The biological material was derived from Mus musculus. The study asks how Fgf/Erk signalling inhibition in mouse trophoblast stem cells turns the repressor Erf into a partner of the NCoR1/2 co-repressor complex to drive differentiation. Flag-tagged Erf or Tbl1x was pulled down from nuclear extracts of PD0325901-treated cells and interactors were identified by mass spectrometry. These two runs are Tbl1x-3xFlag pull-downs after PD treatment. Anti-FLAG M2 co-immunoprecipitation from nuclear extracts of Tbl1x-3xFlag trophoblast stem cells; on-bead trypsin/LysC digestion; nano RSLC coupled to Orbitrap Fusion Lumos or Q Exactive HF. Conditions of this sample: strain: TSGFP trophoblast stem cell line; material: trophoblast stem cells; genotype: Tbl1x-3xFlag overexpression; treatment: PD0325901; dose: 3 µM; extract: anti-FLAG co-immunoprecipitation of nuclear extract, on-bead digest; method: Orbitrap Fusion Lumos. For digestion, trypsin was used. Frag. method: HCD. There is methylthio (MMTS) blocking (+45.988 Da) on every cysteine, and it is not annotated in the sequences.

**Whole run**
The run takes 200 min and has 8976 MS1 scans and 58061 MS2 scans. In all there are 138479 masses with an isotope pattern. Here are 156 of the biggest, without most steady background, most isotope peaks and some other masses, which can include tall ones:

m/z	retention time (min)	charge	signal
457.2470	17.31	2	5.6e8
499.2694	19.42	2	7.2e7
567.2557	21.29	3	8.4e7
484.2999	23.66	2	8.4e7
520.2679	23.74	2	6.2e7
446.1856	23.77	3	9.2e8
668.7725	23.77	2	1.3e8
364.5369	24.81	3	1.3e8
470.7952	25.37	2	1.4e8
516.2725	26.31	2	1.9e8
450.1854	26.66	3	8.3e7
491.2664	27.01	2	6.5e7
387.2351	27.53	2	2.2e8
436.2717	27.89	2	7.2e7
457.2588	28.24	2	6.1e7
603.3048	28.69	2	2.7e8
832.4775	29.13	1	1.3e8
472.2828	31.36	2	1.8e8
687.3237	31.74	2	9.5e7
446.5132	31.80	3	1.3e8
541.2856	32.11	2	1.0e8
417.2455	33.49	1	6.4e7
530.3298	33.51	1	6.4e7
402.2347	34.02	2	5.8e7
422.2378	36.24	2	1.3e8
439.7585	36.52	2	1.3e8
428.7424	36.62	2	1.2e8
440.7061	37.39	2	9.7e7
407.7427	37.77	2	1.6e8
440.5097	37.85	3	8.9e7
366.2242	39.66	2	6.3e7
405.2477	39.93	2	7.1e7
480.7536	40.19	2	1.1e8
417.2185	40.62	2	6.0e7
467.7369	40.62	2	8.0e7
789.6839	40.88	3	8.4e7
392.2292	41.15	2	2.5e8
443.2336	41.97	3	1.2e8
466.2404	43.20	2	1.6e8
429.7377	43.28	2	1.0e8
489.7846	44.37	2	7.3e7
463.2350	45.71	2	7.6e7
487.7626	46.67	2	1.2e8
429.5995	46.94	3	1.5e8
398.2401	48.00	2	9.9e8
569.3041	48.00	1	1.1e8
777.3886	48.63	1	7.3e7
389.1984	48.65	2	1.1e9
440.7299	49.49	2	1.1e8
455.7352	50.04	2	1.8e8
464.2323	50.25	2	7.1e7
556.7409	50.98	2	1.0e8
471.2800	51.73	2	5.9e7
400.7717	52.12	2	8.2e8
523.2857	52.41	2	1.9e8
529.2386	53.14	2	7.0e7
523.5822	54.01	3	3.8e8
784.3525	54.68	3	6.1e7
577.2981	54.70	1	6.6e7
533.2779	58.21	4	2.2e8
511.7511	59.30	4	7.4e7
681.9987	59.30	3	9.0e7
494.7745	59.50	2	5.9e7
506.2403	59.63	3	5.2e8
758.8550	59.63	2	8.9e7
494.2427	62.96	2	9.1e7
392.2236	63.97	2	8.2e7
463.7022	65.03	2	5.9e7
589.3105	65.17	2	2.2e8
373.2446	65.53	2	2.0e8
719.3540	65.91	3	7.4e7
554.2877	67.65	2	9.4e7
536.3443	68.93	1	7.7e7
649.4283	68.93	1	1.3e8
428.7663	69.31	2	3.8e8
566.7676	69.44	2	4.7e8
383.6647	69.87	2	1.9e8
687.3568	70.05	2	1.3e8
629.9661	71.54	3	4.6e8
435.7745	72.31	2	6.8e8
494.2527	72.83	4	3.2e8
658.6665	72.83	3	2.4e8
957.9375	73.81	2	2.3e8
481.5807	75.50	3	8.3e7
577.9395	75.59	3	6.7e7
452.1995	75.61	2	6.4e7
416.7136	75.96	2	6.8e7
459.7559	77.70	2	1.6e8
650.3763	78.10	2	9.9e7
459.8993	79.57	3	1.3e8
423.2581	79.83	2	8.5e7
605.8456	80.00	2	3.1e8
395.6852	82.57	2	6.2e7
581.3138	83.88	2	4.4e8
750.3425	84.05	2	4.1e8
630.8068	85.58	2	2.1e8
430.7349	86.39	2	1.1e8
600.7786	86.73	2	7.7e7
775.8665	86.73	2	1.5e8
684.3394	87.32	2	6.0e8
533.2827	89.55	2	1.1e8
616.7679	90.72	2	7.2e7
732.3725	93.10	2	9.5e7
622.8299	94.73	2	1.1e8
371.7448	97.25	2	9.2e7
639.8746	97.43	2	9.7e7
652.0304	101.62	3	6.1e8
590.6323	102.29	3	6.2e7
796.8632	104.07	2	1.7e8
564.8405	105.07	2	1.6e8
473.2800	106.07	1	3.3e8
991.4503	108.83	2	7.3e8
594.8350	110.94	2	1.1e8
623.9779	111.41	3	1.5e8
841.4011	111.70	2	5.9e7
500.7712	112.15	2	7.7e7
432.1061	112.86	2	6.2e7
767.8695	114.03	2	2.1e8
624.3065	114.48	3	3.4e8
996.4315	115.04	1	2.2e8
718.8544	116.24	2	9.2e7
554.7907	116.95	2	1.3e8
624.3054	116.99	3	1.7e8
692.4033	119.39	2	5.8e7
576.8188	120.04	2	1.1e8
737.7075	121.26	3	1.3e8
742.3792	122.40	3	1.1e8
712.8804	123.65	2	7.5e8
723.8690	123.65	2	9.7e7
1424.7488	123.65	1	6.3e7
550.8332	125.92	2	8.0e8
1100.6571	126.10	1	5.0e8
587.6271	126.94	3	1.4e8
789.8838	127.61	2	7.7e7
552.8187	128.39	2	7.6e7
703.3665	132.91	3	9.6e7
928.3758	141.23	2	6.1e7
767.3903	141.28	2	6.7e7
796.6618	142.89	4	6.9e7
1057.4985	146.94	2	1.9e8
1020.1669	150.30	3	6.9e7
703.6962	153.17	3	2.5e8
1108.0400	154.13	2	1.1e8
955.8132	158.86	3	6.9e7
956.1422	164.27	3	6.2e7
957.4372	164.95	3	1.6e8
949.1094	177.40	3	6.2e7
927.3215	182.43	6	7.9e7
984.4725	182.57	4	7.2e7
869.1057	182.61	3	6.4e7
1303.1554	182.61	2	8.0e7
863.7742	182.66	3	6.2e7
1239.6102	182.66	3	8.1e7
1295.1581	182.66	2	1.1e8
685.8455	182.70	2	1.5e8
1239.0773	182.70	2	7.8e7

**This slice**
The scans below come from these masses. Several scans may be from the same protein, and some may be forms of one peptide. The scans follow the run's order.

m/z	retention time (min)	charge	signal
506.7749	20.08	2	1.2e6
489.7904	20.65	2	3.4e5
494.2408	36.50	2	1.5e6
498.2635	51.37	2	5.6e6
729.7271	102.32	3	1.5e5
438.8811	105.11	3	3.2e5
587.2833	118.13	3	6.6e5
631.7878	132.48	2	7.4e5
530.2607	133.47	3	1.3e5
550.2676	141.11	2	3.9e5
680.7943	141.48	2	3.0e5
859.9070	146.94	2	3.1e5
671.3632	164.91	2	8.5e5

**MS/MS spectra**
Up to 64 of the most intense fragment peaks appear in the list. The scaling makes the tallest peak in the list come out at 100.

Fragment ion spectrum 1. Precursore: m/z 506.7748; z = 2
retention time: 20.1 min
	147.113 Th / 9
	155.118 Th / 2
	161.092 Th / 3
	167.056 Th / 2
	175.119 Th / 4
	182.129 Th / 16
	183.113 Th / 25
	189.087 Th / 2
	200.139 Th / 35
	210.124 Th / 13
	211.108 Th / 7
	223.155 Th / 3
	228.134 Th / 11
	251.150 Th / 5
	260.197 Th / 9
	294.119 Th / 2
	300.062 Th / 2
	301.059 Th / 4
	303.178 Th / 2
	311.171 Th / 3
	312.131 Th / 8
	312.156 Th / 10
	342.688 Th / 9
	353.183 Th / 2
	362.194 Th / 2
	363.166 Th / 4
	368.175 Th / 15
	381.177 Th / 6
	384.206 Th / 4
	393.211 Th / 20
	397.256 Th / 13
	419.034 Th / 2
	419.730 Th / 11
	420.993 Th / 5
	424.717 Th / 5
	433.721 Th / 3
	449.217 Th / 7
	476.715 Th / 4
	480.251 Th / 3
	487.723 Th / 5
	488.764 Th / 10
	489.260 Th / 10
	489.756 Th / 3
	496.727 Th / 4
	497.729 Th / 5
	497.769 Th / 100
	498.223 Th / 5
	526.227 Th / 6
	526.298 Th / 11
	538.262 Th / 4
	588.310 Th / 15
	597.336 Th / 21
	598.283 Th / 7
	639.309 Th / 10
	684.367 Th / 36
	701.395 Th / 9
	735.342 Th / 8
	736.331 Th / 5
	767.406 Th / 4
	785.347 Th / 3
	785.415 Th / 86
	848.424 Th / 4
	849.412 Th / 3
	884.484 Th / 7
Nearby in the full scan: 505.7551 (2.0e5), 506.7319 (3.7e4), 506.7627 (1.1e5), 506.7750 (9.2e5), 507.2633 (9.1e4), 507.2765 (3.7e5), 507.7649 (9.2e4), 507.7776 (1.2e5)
Interpreted peaks:
147.113 y1
260.197 y2
397.256 y3
526.298 y4
597.336 y5
684.367 y6
342.688 y6^2
785.415 y7
393.211 y7^2
884.484 y8
228.134 b2
433.721 b8^2
767.406 y7-H2O
384.206 y7-H2O^2
210.124 b2-H2O
211.108 b2-NH3
311.171 b3-H2O
312.156 b3-NH3
598.283 b6-H2O
735.342 b7-H2O
736.331 b7-NH3
368.175 b7-H2O^2
848.424 b8-H2O
849.412 b8-NH3
424.717 b8-H2O^2
200.139 a2
497.769 p-H2O^2
161.092 internal-TS-CO
189.087 internal-TS
223.155 internal-HL-CO
251.150 internal-HL
Interpretation: QVTSAEHLK (almost certain, 99%)
From: Origin recognition complex subunit 5 (Orc5, Q9WUV0)

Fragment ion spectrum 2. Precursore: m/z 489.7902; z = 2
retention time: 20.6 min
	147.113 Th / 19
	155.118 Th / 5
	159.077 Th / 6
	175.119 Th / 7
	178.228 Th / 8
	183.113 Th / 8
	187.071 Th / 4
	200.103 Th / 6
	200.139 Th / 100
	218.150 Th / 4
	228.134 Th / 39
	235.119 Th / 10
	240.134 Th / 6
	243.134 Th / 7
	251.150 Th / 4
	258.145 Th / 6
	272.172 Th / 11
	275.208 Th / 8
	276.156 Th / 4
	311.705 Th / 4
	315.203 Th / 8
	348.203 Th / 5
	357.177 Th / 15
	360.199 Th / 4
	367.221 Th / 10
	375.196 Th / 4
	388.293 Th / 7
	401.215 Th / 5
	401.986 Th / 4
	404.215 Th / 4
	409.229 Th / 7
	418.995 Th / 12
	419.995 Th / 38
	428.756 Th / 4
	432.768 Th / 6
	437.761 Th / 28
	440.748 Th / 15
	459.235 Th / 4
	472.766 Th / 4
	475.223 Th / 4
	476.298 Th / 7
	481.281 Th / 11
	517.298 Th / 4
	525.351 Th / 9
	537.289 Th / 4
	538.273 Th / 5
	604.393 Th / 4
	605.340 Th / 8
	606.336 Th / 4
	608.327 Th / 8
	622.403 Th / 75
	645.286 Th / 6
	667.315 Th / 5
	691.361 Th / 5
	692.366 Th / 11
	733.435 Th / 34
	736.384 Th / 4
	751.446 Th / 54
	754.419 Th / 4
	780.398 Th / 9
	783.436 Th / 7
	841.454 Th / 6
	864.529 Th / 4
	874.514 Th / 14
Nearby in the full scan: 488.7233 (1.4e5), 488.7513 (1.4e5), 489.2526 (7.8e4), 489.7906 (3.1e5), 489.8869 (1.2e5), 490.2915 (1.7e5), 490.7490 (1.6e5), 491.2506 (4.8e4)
Interpreted peaks:
147.113 y1
275.208 y2
388.293 y3
525.351 y4
622.403 y5
311.705 y5^2
751.446 y6
864.529 y7
432.768 y7^2
228.134 b2
357.177 b3
733.435 y6-H2O
367.221 y6-H2O^2
200.139 a2
481.281 p-NH3^2
235.119 internal-PH
243.134 internal-IE
251.150 internal-HL
348.203 internal-PHL
476.298 internal-PHLK
Interpretation: NIEPHLKK (almost certain, 99%)
From: Origin recognition complex subunit 5 (Orc5, Q9WUV0)

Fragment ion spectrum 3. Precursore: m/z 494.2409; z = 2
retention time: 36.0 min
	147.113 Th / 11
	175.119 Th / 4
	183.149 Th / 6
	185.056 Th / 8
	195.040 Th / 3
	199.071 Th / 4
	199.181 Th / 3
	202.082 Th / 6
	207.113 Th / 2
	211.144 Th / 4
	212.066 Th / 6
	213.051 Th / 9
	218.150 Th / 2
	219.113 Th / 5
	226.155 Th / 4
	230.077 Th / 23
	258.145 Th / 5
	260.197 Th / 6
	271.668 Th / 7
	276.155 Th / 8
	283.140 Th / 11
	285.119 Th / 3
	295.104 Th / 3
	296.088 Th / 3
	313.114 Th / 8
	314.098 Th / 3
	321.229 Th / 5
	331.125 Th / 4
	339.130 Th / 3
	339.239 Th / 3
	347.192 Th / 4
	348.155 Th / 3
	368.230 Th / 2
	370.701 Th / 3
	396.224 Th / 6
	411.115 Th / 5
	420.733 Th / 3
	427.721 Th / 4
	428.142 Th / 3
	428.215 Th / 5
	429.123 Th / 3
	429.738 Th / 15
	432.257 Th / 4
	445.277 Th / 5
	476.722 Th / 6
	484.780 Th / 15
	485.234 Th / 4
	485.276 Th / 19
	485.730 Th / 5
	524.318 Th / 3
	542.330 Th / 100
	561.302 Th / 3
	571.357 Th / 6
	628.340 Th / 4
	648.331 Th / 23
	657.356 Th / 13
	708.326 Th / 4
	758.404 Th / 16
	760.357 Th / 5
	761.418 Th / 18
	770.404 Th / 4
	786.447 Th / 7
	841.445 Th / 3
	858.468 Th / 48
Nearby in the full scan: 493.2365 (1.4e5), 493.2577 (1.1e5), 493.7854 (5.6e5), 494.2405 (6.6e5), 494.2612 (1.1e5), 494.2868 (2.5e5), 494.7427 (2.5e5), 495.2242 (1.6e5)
Interpreted peaks:
147.113 y1
260.197 y2
445.277 y4
542.330 y5
271.668 y5^2
657.356 y6
758.404 y7
230.077 b2
331.125 b3
370.701 y7-H2O^2
427.721 y8-H2O^2
428.215 y8-NH3^2
212.066 b2-H2O
213.051 b2-NH3
313.114 b3-H2O
314.098 b3-NH3
428.142 b4-H2O
429.123 b4-NH3
202.082 a2
485.234 p-H2O^2
485.730 p-NH3^2
283.140 internal-PGQ
396.224 internal-PGQL
Interpretation: DNTDPGQLK (almost certain, 99%)
From: Origin recognition complex subunit 5 (Orc5, Q9WUV0)
Likely co-fragmented peptide: KPLSESLGR, charge 2, m/z 493.79; its peaks: y1 175.119, b2 226.155, b3 339.239, y4 432.257, y5 561.302, y6 648.331, y7 761.418, y8 858.468

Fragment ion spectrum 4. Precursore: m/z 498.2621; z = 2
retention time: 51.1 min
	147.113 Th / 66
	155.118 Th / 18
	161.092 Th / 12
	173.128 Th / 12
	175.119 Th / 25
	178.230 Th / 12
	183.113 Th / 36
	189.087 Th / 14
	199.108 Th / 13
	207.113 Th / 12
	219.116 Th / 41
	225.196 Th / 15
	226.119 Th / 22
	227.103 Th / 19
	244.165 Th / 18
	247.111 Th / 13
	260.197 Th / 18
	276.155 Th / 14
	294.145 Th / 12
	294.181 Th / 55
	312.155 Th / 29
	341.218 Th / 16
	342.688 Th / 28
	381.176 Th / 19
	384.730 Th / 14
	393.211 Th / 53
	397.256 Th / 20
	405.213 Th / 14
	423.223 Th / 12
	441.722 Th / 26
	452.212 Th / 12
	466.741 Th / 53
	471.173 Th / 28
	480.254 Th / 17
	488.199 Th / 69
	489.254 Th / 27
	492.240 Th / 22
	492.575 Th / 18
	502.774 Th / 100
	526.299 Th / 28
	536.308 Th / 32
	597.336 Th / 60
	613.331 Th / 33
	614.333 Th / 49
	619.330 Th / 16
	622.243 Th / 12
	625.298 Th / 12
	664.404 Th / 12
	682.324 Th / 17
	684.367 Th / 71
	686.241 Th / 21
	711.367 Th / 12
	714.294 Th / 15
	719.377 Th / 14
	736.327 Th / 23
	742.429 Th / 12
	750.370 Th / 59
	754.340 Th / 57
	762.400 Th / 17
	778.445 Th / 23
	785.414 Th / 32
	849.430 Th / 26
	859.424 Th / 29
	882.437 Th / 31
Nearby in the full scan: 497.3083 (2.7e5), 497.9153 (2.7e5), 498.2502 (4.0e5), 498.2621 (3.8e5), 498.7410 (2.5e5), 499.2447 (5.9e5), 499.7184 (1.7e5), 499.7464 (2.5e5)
Compared with scan 1, this peptide measures about 17.03 Da lighter. The peaks in common include that scan's y2, y3, y4, y5, y6, y6^2, y7 and y7^2.
Interpreted peaks:
147.113 y1
260.197 y2
397.256 y3
526.299 y4
597.336 y5
684.367 y6
342.688 y6^2
785.414 y7
393.211 y7^2
312.155 b3
736.327 b7
294.145 b3-H2O
381.176 b4-H2O
452.212 b5-H2O
183.113 a2
489.254 p-H2O^2
Interpretation: (-17.03)-QVTSAEHLK (almost certain, 99%)
From: Origin recognition complex subunit 5 (Orc5, Q9WUV0)
Likely co-fragmented peptide: KDEDPENKIEFK, charge 3, m/z 497.92; its peaks: y2 294.181, y3 423.223, b4 488.199, y4 536.308, y5 664.404, b6 714.294, y6 778.445

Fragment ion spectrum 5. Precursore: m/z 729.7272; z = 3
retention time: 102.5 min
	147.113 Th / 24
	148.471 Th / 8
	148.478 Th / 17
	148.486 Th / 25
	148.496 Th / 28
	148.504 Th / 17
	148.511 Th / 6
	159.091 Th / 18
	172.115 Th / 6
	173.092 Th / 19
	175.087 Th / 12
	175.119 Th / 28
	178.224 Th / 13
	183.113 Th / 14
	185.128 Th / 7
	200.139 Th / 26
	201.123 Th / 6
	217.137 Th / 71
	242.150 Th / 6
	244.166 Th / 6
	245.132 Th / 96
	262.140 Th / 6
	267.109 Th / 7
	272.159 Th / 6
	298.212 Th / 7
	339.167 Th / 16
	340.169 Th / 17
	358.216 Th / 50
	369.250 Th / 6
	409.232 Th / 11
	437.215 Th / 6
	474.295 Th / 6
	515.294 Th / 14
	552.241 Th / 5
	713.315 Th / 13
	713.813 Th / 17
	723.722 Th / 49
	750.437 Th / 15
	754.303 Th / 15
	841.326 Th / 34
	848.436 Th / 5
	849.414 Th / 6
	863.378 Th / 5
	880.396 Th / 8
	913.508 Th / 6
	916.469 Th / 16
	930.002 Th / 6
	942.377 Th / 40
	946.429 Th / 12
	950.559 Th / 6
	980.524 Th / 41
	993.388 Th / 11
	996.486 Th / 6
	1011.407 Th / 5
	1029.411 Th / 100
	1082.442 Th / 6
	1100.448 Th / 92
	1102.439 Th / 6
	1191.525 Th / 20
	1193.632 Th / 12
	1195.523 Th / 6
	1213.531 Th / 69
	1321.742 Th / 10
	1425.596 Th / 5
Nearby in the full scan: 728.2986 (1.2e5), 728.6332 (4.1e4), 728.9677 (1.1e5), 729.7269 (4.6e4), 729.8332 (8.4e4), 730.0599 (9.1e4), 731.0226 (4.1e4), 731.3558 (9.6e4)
Compared with scan 1, the neutral mass is about 1174.62 Da heavier. The peaks in common include that scan's y1. Shifted by that mass, divided by the ion's charge: that scan's y6^2 to 930.002 (y16^2 here), y7^2 to 980.524 (y17^2 here).
Interpreted peaks:
147.113 y1
262.140 y2
474.295 y4
750.437 y6
950.559 y8
1193.632 y10
1321.742 y11
930.002 y16^2
980.524 y17^2
848.436 b8-H2O
849.414 b8-NH3
200.139 a2
723.722 p-H2O^3
Interpretation: QVTSAEHLKDQTVYIVLDK (almost certain, 99%)
From: Origin recognition complex subunit 5 (Orc5, Q9WUV0)

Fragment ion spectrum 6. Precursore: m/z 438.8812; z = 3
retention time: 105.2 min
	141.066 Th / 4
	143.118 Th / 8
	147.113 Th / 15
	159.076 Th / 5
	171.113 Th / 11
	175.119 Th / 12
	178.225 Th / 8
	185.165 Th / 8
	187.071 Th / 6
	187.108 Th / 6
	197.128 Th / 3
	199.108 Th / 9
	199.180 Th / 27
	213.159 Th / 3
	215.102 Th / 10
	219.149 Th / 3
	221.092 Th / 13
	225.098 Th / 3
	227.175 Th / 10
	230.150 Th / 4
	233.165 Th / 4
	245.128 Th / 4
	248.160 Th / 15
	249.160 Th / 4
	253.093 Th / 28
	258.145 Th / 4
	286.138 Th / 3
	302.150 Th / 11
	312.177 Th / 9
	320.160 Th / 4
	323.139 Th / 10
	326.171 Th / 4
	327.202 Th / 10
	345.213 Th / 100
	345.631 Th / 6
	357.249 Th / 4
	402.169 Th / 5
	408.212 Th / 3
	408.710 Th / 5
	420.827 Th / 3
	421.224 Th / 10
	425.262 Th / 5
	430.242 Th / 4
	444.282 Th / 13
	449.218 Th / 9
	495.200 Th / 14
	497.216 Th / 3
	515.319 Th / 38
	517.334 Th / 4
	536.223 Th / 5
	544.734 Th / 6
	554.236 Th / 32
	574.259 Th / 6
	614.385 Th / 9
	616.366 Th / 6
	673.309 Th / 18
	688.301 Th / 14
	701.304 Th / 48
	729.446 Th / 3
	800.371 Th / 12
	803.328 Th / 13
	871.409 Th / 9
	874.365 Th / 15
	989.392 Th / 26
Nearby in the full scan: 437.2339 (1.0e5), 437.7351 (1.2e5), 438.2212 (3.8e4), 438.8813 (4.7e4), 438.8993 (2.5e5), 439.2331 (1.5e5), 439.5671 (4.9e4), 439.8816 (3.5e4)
Interpreted peaks:
175.119 y1
312.177 y2
425.262 y3
574.259 y4
688.301 y5
803.328 y6
402.169 y6^2
874.365 y7
989.392 y8
495.200 y8^2
544.734 y9^2
227.175 b2
536.223 y9-NH3^2
199.180 a2
286.138 internal-VDA
Interpretation: LLVDADNCLHR (almost certain, 99%)
From: Constitutive coactivator of PPAR-gamma-like protein 1 (FAM120A, Q6A0A9)
Likely co-fragmented peptide: DHPFGFVAVPTK, charge 3, m/z 438.90; its peaks: y1 147.113, y2 248.160, b2 253.093, y3 345.213, y4 444.282, b4 497.216, y5 515.319, b5 554.236, y6 614.385, b6 701.304, b7 800.371, b8 871.409

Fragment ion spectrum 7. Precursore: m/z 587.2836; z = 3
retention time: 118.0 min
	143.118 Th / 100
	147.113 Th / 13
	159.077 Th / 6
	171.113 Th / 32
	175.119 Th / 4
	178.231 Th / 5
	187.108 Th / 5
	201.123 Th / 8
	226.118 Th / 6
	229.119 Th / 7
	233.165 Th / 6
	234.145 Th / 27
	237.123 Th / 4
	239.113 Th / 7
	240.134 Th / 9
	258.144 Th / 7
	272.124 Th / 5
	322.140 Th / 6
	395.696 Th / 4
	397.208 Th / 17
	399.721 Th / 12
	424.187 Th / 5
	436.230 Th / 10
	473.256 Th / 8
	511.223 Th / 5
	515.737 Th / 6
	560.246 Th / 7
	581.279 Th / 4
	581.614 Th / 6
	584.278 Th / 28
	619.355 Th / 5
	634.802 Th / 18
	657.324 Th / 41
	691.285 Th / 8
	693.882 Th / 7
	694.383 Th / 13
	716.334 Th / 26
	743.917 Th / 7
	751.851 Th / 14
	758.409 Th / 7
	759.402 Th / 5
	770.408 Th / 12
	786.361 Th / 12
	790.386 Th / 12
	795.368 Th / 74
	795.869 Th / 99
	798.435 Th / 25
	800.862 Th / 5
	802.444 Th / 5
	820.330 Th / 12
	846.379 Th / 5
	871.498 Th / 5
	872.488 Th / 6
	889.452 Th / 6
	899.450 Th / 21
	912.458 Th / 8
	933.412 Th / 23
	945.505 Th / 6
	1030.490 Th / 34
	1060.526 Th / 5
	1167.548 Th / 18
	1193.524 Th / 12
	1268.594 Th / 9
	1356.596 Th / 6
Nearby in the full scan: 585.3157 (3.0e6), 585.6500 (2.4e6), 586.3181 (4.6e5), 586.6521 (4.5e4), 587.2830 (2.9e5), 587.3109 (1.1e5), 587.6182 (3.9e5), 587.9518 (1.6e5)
Interpreted peaks:
147.113 y1
234.145 y2
397.208 y3
657.324 y5
770.408 y6
899.450 y7
1030.490 y8
1167.548 y9
584.278 y9^2
1268.594 y10
634.802 y10^2
716.334 y11^2
751.851 y12^2
795.368 y13^2
171.113 b2
258.144 b3
272.124 y4-NH3^2
786.361 y13-H2O^2
240.134 b3-H2O
143.118 a2
581.279 p-H2O^3
159.077 internal-SA
201.123 internal-LS
239.113 internal-TH
322.140 internal-SAY
424.187 internal-PYY
581.614 p-H2O^3 13C
795.869 y13^2 13C
Interpretation: GLSAYTHMELPYYSK (almost certain, 99%)
From: Origin recognition complex subunit 5 (Orc5, Q9WUV0)

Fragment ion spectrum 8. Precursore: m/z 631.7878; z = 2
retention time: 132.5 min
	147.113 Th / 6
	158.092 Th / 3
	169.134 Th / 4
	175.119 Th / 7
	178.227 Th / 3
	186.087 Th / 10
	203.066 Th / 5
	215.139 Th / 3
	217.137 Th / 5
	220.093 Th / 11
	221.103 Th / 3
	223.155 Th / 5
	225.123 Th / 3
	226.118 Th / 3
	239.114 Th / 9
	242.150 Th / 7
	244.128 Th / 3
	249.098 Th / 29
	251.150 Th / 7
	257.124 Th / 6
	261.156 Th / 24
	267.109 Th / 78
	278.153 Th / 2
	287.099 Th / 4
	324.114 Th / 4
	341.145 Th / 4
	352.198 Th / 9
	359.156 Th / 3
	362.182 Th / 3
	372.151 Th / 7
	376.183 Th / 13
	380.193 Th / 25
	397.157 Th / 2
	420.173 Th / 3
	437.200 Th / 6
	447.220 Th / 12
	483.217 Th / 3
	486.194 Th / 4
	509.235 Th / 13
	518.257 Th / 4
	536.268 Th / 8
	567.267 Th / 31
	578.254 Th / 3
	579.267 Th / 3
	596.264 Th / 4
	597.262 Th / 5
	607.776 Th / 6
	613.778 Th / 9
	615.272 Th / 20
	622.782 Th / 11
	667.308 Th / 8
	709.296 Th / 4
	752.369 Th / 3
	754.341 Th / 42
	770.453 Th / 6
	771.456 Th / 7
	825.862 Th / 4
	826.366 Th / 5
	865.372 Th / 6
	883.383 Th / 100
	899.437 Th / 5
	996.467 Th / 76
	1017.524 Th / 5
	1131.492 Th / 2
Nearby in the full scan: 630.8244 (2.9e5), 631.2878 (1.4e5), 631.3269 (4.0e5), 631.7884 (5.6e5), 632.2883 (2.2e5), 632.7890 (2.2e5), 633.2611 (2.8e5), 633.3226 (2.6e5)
Interpreted peaks:
175.119 y1
324.114 y2
437.200 y3
536.268 y4
667.308 y5
754.341 y6
883.383 y7
996.467 y8
567.267 y9^2
267.109 b2
380.193 b3
509.235 b4
596.264 b5
158.092 y1-NH3
420.173 y3-NH3
518.257 y4-H2O
865.372 y7-H2O
249.098 b2-H2O
362.182 b3-H2O
578.254 b5-H2O
709.296 b6-H2O
239.114 a2
352.198 a3
622.782 p-H2O^2
223.155 internal-HL-CO
251.150 internal-HL
Interpretation: (+42.01)-SHLESMVLCR (almost certain, 99%)
From: Origin recognition complex subunit 5 (Orc5, Q9WUV0)

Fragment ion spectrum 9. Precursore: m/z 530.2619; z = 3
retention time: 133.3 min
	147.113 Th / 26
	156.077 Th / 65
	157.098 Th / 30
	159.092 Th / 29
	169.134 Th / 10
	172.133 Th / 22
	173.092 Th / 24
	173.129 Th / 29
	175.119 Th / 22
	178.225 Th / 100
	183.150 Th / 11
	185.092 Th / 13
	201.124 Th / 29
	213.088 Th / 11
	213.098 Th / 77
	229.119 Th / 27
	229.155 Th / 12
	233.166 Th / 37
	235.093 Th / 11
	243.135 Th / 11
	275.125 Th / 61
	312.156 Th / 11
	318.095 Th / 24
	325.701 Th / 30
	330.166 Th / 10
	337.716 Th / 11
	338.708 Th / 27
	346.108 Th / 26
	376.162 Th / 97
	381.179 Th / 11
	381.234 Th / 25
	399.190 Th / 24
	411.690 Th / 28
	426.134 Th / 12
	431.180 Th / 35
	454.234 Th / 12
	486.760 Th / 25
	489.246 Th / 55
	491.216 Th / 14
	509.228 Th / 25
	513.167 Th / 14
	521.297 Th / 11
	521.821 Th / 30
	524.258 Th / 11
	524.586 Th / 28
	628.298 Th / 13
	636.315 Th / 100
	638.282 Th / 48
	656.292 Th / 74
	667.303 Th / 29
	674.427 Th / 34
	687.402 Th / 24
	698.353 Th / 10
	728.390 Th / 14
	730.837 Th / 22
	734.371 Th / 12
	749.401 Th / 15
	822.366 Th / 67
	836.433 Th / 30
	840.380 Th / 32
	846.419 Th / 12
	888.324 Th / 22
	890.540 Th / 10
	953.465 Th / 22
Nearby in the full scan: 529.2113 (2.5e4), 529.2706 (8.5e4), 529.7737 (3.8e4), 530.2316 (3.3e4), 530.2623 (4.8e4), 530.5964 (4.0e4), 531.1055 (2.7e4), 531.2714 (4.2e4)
Interpreted peaks:
156.077 y1
213.098 y2
376.162 y3
489.246 y4
636.315 y5
749.401 y6
836.433 y7
275.125 b2
509.228 b4
656.292 b5
840.380 b7
953.465 b8
491.216 b4-H2O
638.282 b5-H2O
822.366 b7-H2O
411.690 b7-H2O^2
628.298 a5
524.258 p-H2O^3
524.586 p-NH3^3
157.098 internal-PS-CO
173.129 internal-SI-CO
185.092 internal-PS
201.124 internal-SI
Interpretation: HHFSFPSIFIYGH (almost certain, 99%)
From: Origin recognition complex subunit 5 (Orc5, Q9WUV0)

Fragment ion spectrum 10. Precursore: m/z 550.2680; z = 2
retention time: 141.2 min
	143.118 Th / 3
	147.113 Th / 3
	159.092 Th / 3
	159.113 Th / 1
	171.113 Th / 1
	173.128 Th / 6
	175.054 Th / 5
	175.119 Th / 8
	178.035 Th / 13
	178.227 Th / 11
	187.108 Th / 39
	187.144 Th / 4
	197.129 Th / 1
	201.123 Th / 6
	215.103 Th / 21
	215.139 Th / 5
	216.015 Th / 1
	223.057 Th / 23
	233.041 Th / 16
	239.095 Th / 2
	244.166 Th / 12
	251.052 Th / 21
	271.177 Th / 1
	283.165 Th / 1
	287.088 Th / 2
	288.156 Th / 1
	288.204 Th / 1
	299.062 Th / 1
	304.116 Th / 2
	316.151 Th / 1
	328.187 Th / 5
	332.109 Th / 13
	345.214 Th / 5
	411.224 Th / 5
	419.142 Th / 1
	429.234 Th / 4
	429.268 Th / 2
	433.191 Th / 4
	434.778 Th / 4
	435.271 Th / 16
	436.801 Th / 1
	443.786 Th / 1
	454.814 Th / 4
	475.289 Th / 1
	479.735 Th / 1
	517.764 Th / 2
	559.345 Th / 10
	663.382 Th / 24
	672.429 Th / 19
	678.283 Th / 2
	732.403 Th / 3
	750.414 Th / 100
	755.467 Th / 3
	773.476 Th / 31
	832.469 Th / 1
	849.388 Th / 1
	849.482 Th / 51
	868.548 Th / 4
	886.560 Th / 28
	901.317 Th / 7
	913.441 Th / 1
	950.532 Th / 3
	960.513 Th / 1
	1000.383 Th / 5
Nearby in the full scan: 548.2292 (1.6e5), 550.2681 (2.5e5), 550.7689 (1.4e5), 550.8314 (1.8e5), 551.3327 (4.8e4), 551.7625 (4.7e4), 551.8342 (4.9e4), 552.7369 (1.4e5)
Interpreted peaks:
175.119 y1
288.204 y2
435.271 y3
663.382 y5
750.414 y6
849.482 y7
950.532 y8
251.052 b2
271.177 y2-NH3
732.403 y6-H2O
233.041 b2-H2O
332.109 b3-H2O
419.142 b4-H2O
223.057 a2
159.113 internal-VS-CO
173.128 internal-TV-CO
187.108 internal-VS
201.123 internal-TV
288.156 internal-TVS
316.151 internal-SLD
Interpretation: CTVSLDFIR (almost certain, 99%)
From: Origin recognition complex subunit 5 (Orc5, Q9WUV0)
Likely co-fragmented peptide: DVLTITLTPK, charge 2, m/z 550.83; its peaks: y1 147.113, b2 215.103, y2 244.166, b3 328.187, y3 345.214, b4 429.234, y5 559.345, y6 672.429, y7 773.476, y8 886.560

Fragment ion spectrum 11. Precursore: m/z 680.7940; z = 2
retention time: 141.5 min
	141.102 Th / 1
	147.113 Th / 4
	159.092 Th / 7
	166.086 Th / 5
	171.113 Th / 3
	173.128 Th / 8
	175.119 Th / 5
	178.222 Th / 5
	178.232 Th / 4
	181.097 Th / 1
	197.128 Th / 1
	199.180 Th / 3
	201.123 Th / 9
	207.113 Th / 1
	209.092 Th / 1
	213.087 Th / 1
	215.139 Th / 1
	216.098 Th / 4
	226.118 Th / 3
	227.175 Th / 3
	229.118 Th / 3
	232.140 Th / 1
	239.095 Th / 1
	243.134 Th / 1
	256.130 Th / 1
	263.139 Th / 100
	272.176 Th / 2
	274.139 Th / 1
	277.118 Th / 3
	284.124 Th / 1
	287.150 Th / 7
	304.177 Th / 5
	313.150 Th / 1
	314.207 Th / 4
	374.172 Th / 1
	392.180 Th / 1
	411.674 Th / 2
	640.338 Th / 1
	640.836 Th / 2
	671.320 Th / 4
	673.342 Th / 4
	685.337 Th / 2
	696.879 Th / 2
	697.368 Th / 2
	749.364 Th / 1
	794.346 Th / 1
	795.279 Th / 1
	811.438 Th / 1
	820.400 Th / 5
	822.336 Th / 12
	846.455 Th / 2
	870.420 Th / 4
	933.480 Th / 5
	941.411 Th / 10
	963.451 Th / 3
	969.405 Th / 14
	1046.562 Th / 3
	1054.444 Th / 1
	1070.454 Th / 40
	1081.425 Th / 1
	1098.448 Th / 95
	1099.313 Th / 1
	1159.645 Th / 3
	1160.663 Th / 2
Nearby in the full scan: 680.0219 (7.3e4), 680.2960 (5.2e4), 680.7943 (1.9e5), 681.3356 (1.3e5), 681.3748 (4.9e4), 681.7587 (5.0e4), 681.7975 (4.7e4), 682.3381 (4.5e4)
Interpreted peaks:
166.086 y1
263.139 y2
392.180 y3
304.177 b2
673.342 b6
822.336 b7
411.674 b7^2
969.405 b8
1098.448 b9
374.172 y3-H2O
287.150 b2-NH3
1081.425 b9-NH3
794.346 a7
941.411 a8
1070.454 a9
216.098 internal-NT
277.118 internal-FE
313.150 internal-PNT
Interpretation: FRPNTGCFEPF (almost certain, 99%)
From: Origin recognition complex subunit 5 (Orc5, Q9WUV0)

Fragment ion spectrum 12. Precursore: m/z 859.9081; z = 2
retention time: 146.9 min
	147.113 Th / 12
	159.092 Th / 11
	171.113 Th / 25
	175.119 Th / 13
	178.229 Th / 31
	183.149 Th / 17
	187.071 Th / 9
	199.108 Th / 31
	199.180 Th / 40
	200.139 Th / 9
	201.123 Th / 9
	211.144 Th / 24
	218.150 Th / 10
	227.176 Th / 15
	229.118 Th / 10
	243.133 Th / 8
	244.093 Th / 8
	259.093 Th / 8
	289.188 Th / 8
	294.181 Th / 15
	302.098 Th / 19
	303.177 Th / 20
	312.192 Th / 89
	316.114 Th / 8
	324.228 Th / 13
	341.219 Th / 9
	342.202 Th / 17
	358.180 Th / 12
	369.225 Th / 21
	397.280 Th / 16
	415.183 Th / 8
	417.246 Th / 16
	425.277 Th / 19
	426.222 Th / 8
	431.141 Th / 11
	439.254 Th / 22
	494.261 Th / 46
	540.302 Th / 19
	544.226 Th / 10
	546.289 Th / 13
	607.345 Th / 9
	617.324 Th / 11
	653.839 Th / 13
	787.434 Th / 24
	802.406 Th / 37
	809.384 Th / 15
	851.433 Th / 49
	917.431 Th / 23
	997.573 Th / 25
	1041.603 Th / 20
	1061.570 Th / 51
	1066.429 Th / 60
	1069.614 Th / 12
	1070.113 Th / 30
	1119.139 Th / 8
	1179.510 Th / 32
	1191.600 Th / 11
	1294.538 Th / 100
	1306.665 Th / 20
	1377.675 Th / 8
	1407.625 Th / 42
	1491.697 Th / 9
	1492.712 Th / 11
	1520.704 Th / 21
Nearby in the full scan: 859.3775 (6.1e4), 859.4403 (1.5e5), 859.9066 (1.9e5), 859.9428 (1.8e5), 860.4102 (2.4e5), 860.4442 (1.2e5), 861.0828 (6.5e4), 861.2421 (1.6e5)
Interpreted peaks:
147.113 y1
218.150 y2
289.188 y3
417.246 y4
546.289 y5
617.324 y6
802.406 y8
917.431 y9
1066.429 y10
1179.510 y11
1294.538 y12
1407.625 y13
1520.704 y14
809.384 y15^2
199.108 b2
312.192 b3
425.277 b4
540.302 b5
200.139 y2-H2O
201.123 y2-NH3
294.181 b3-H2O
171.113 a2
397.280 a4
183.149 internal-PL-CO
199.180 internal-LI-CO
211.144 internal-PL
227.176 internal-LI
229.118 internal-ID
324.228 internal-PLI
342.202 internal-LID
439.254 internal-PLID
Interpretation: TPLIDLCDGQAEQAAK (almost certain, 99%)
From: Constitutive coactivator of PPAR-gamma-like protein 1 (FAM120A, Q6A0A9)

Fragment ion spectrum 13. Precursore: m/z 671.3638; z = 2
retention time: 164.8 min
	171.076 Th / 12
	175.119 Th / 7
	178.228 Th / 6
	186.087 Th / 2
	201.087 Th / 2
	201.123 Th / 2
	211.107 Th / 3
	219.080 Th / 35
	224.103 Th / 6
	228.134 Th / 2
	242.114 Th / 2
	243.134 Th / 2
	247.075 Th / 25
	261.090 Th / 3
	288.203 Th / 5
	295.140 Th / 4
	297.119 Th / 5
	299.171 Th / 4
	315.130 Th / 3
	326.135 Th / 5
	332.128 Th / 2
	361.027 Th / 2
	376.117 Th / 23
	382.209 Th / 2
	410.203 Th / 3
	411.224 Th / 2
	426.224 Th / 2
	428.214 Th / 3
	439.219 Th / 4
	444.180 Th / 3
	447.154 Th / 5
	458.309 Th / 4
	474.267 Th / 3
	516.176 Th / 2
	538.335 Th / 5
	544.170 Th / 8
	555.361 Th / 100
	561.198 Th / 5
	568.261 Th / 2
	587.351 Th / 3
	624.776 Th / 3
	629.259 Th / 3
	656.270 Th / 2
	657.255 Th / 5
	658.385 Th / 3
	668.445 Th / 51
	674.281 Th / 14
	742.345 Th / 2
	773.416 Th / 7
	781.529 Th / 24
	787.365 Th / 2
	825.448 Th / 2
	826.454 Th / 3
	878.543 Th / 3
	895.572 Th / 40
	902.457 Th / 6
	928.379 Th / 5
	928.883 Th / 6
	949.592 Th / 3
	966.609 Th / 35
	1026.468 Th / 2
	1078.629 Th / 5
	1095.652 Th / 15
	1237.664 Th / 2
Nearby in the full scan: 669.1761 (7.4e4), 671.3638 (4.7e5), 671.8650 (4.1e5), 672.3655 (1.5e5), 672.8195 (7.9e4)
Interpreted peaks:
175.119 y1
288.203 y2
458.309 y4
555.361 y5
668.445 y6
781.529 y7
895.572 y8
966.609 y9
1095.652 y10
247.075 b2
376.117 b3
447.154 b4
561.198 b5
674.281 b6
787.365 b7
538.335 y5-NH3
878.543 y8-NH3
1078.629 y10-NH3
544.170 b5-NH3
656.270 b6-H2O
657.255 b6-NH3
219.080 a2
186.087 internal-AN
201.087 internal-EA
228.134 internal-NL
261.090 internal-ME
297.119 internal-EAN-H2O
299.171 internal-ANL
315.130 internal-EAN
332.128 internal-MEA
428.214 internal-EANL
Interpretation: DMEANLLPGLLR (almost certain, 99%)
From: Origin recognition complex subunit 5 (Orc5, Q9WUV0)

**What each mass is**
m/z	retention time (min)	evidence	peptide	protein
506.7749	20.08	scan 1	QVTSAEHLK	Orc5
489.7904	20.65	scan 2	NIEPHLKK	Orc5
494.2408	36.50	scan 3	DNTDPGQLK	Orc5
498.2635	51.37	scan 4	(-17.03)-QVTSAEHLK	Orc5
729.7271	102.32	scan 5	QVTSAEHLKDQTVYIVLDK	Orc5
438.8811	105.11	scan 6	LLVDADNCLHR	FAM120A
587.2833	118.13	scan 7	GLSAYTHMELPYYSK	Orc5
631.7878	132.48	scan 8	(+42.01)-SHLESMVLCR	Orc5
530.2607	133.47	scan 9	HHFSFPSIFIYGH	Orc5
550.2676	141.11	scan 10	CTVSLDFIR	Orc5
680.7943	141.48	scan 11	FRPNTGCFEPF	Orc5
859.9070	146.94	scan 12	TPLIDLCDGQAEQAAK	FAM120A
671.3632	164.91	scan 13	DMEANLLPGLLR	Orc5

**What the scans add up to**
- Scans 1, 2, 3, 4, 5, 7, 8, 9, 10, 11 and 13: 10 peptides of Origin recognition complex subunit 5 (Orc5, Q9WUV0). These scans cover residues 2-11, 26-38, 108-126, 132-143, 165-175, 256-263, 284-307 and 409-417 of its 435 residues.
- Scans 6 and 12: 2 peptides of Constitutive coactivator of PPAR-gamma-like protein 1 (FAM120A, Q6A0A9). These scans cover residues 46-56 and 817-832 of its 1112 residues.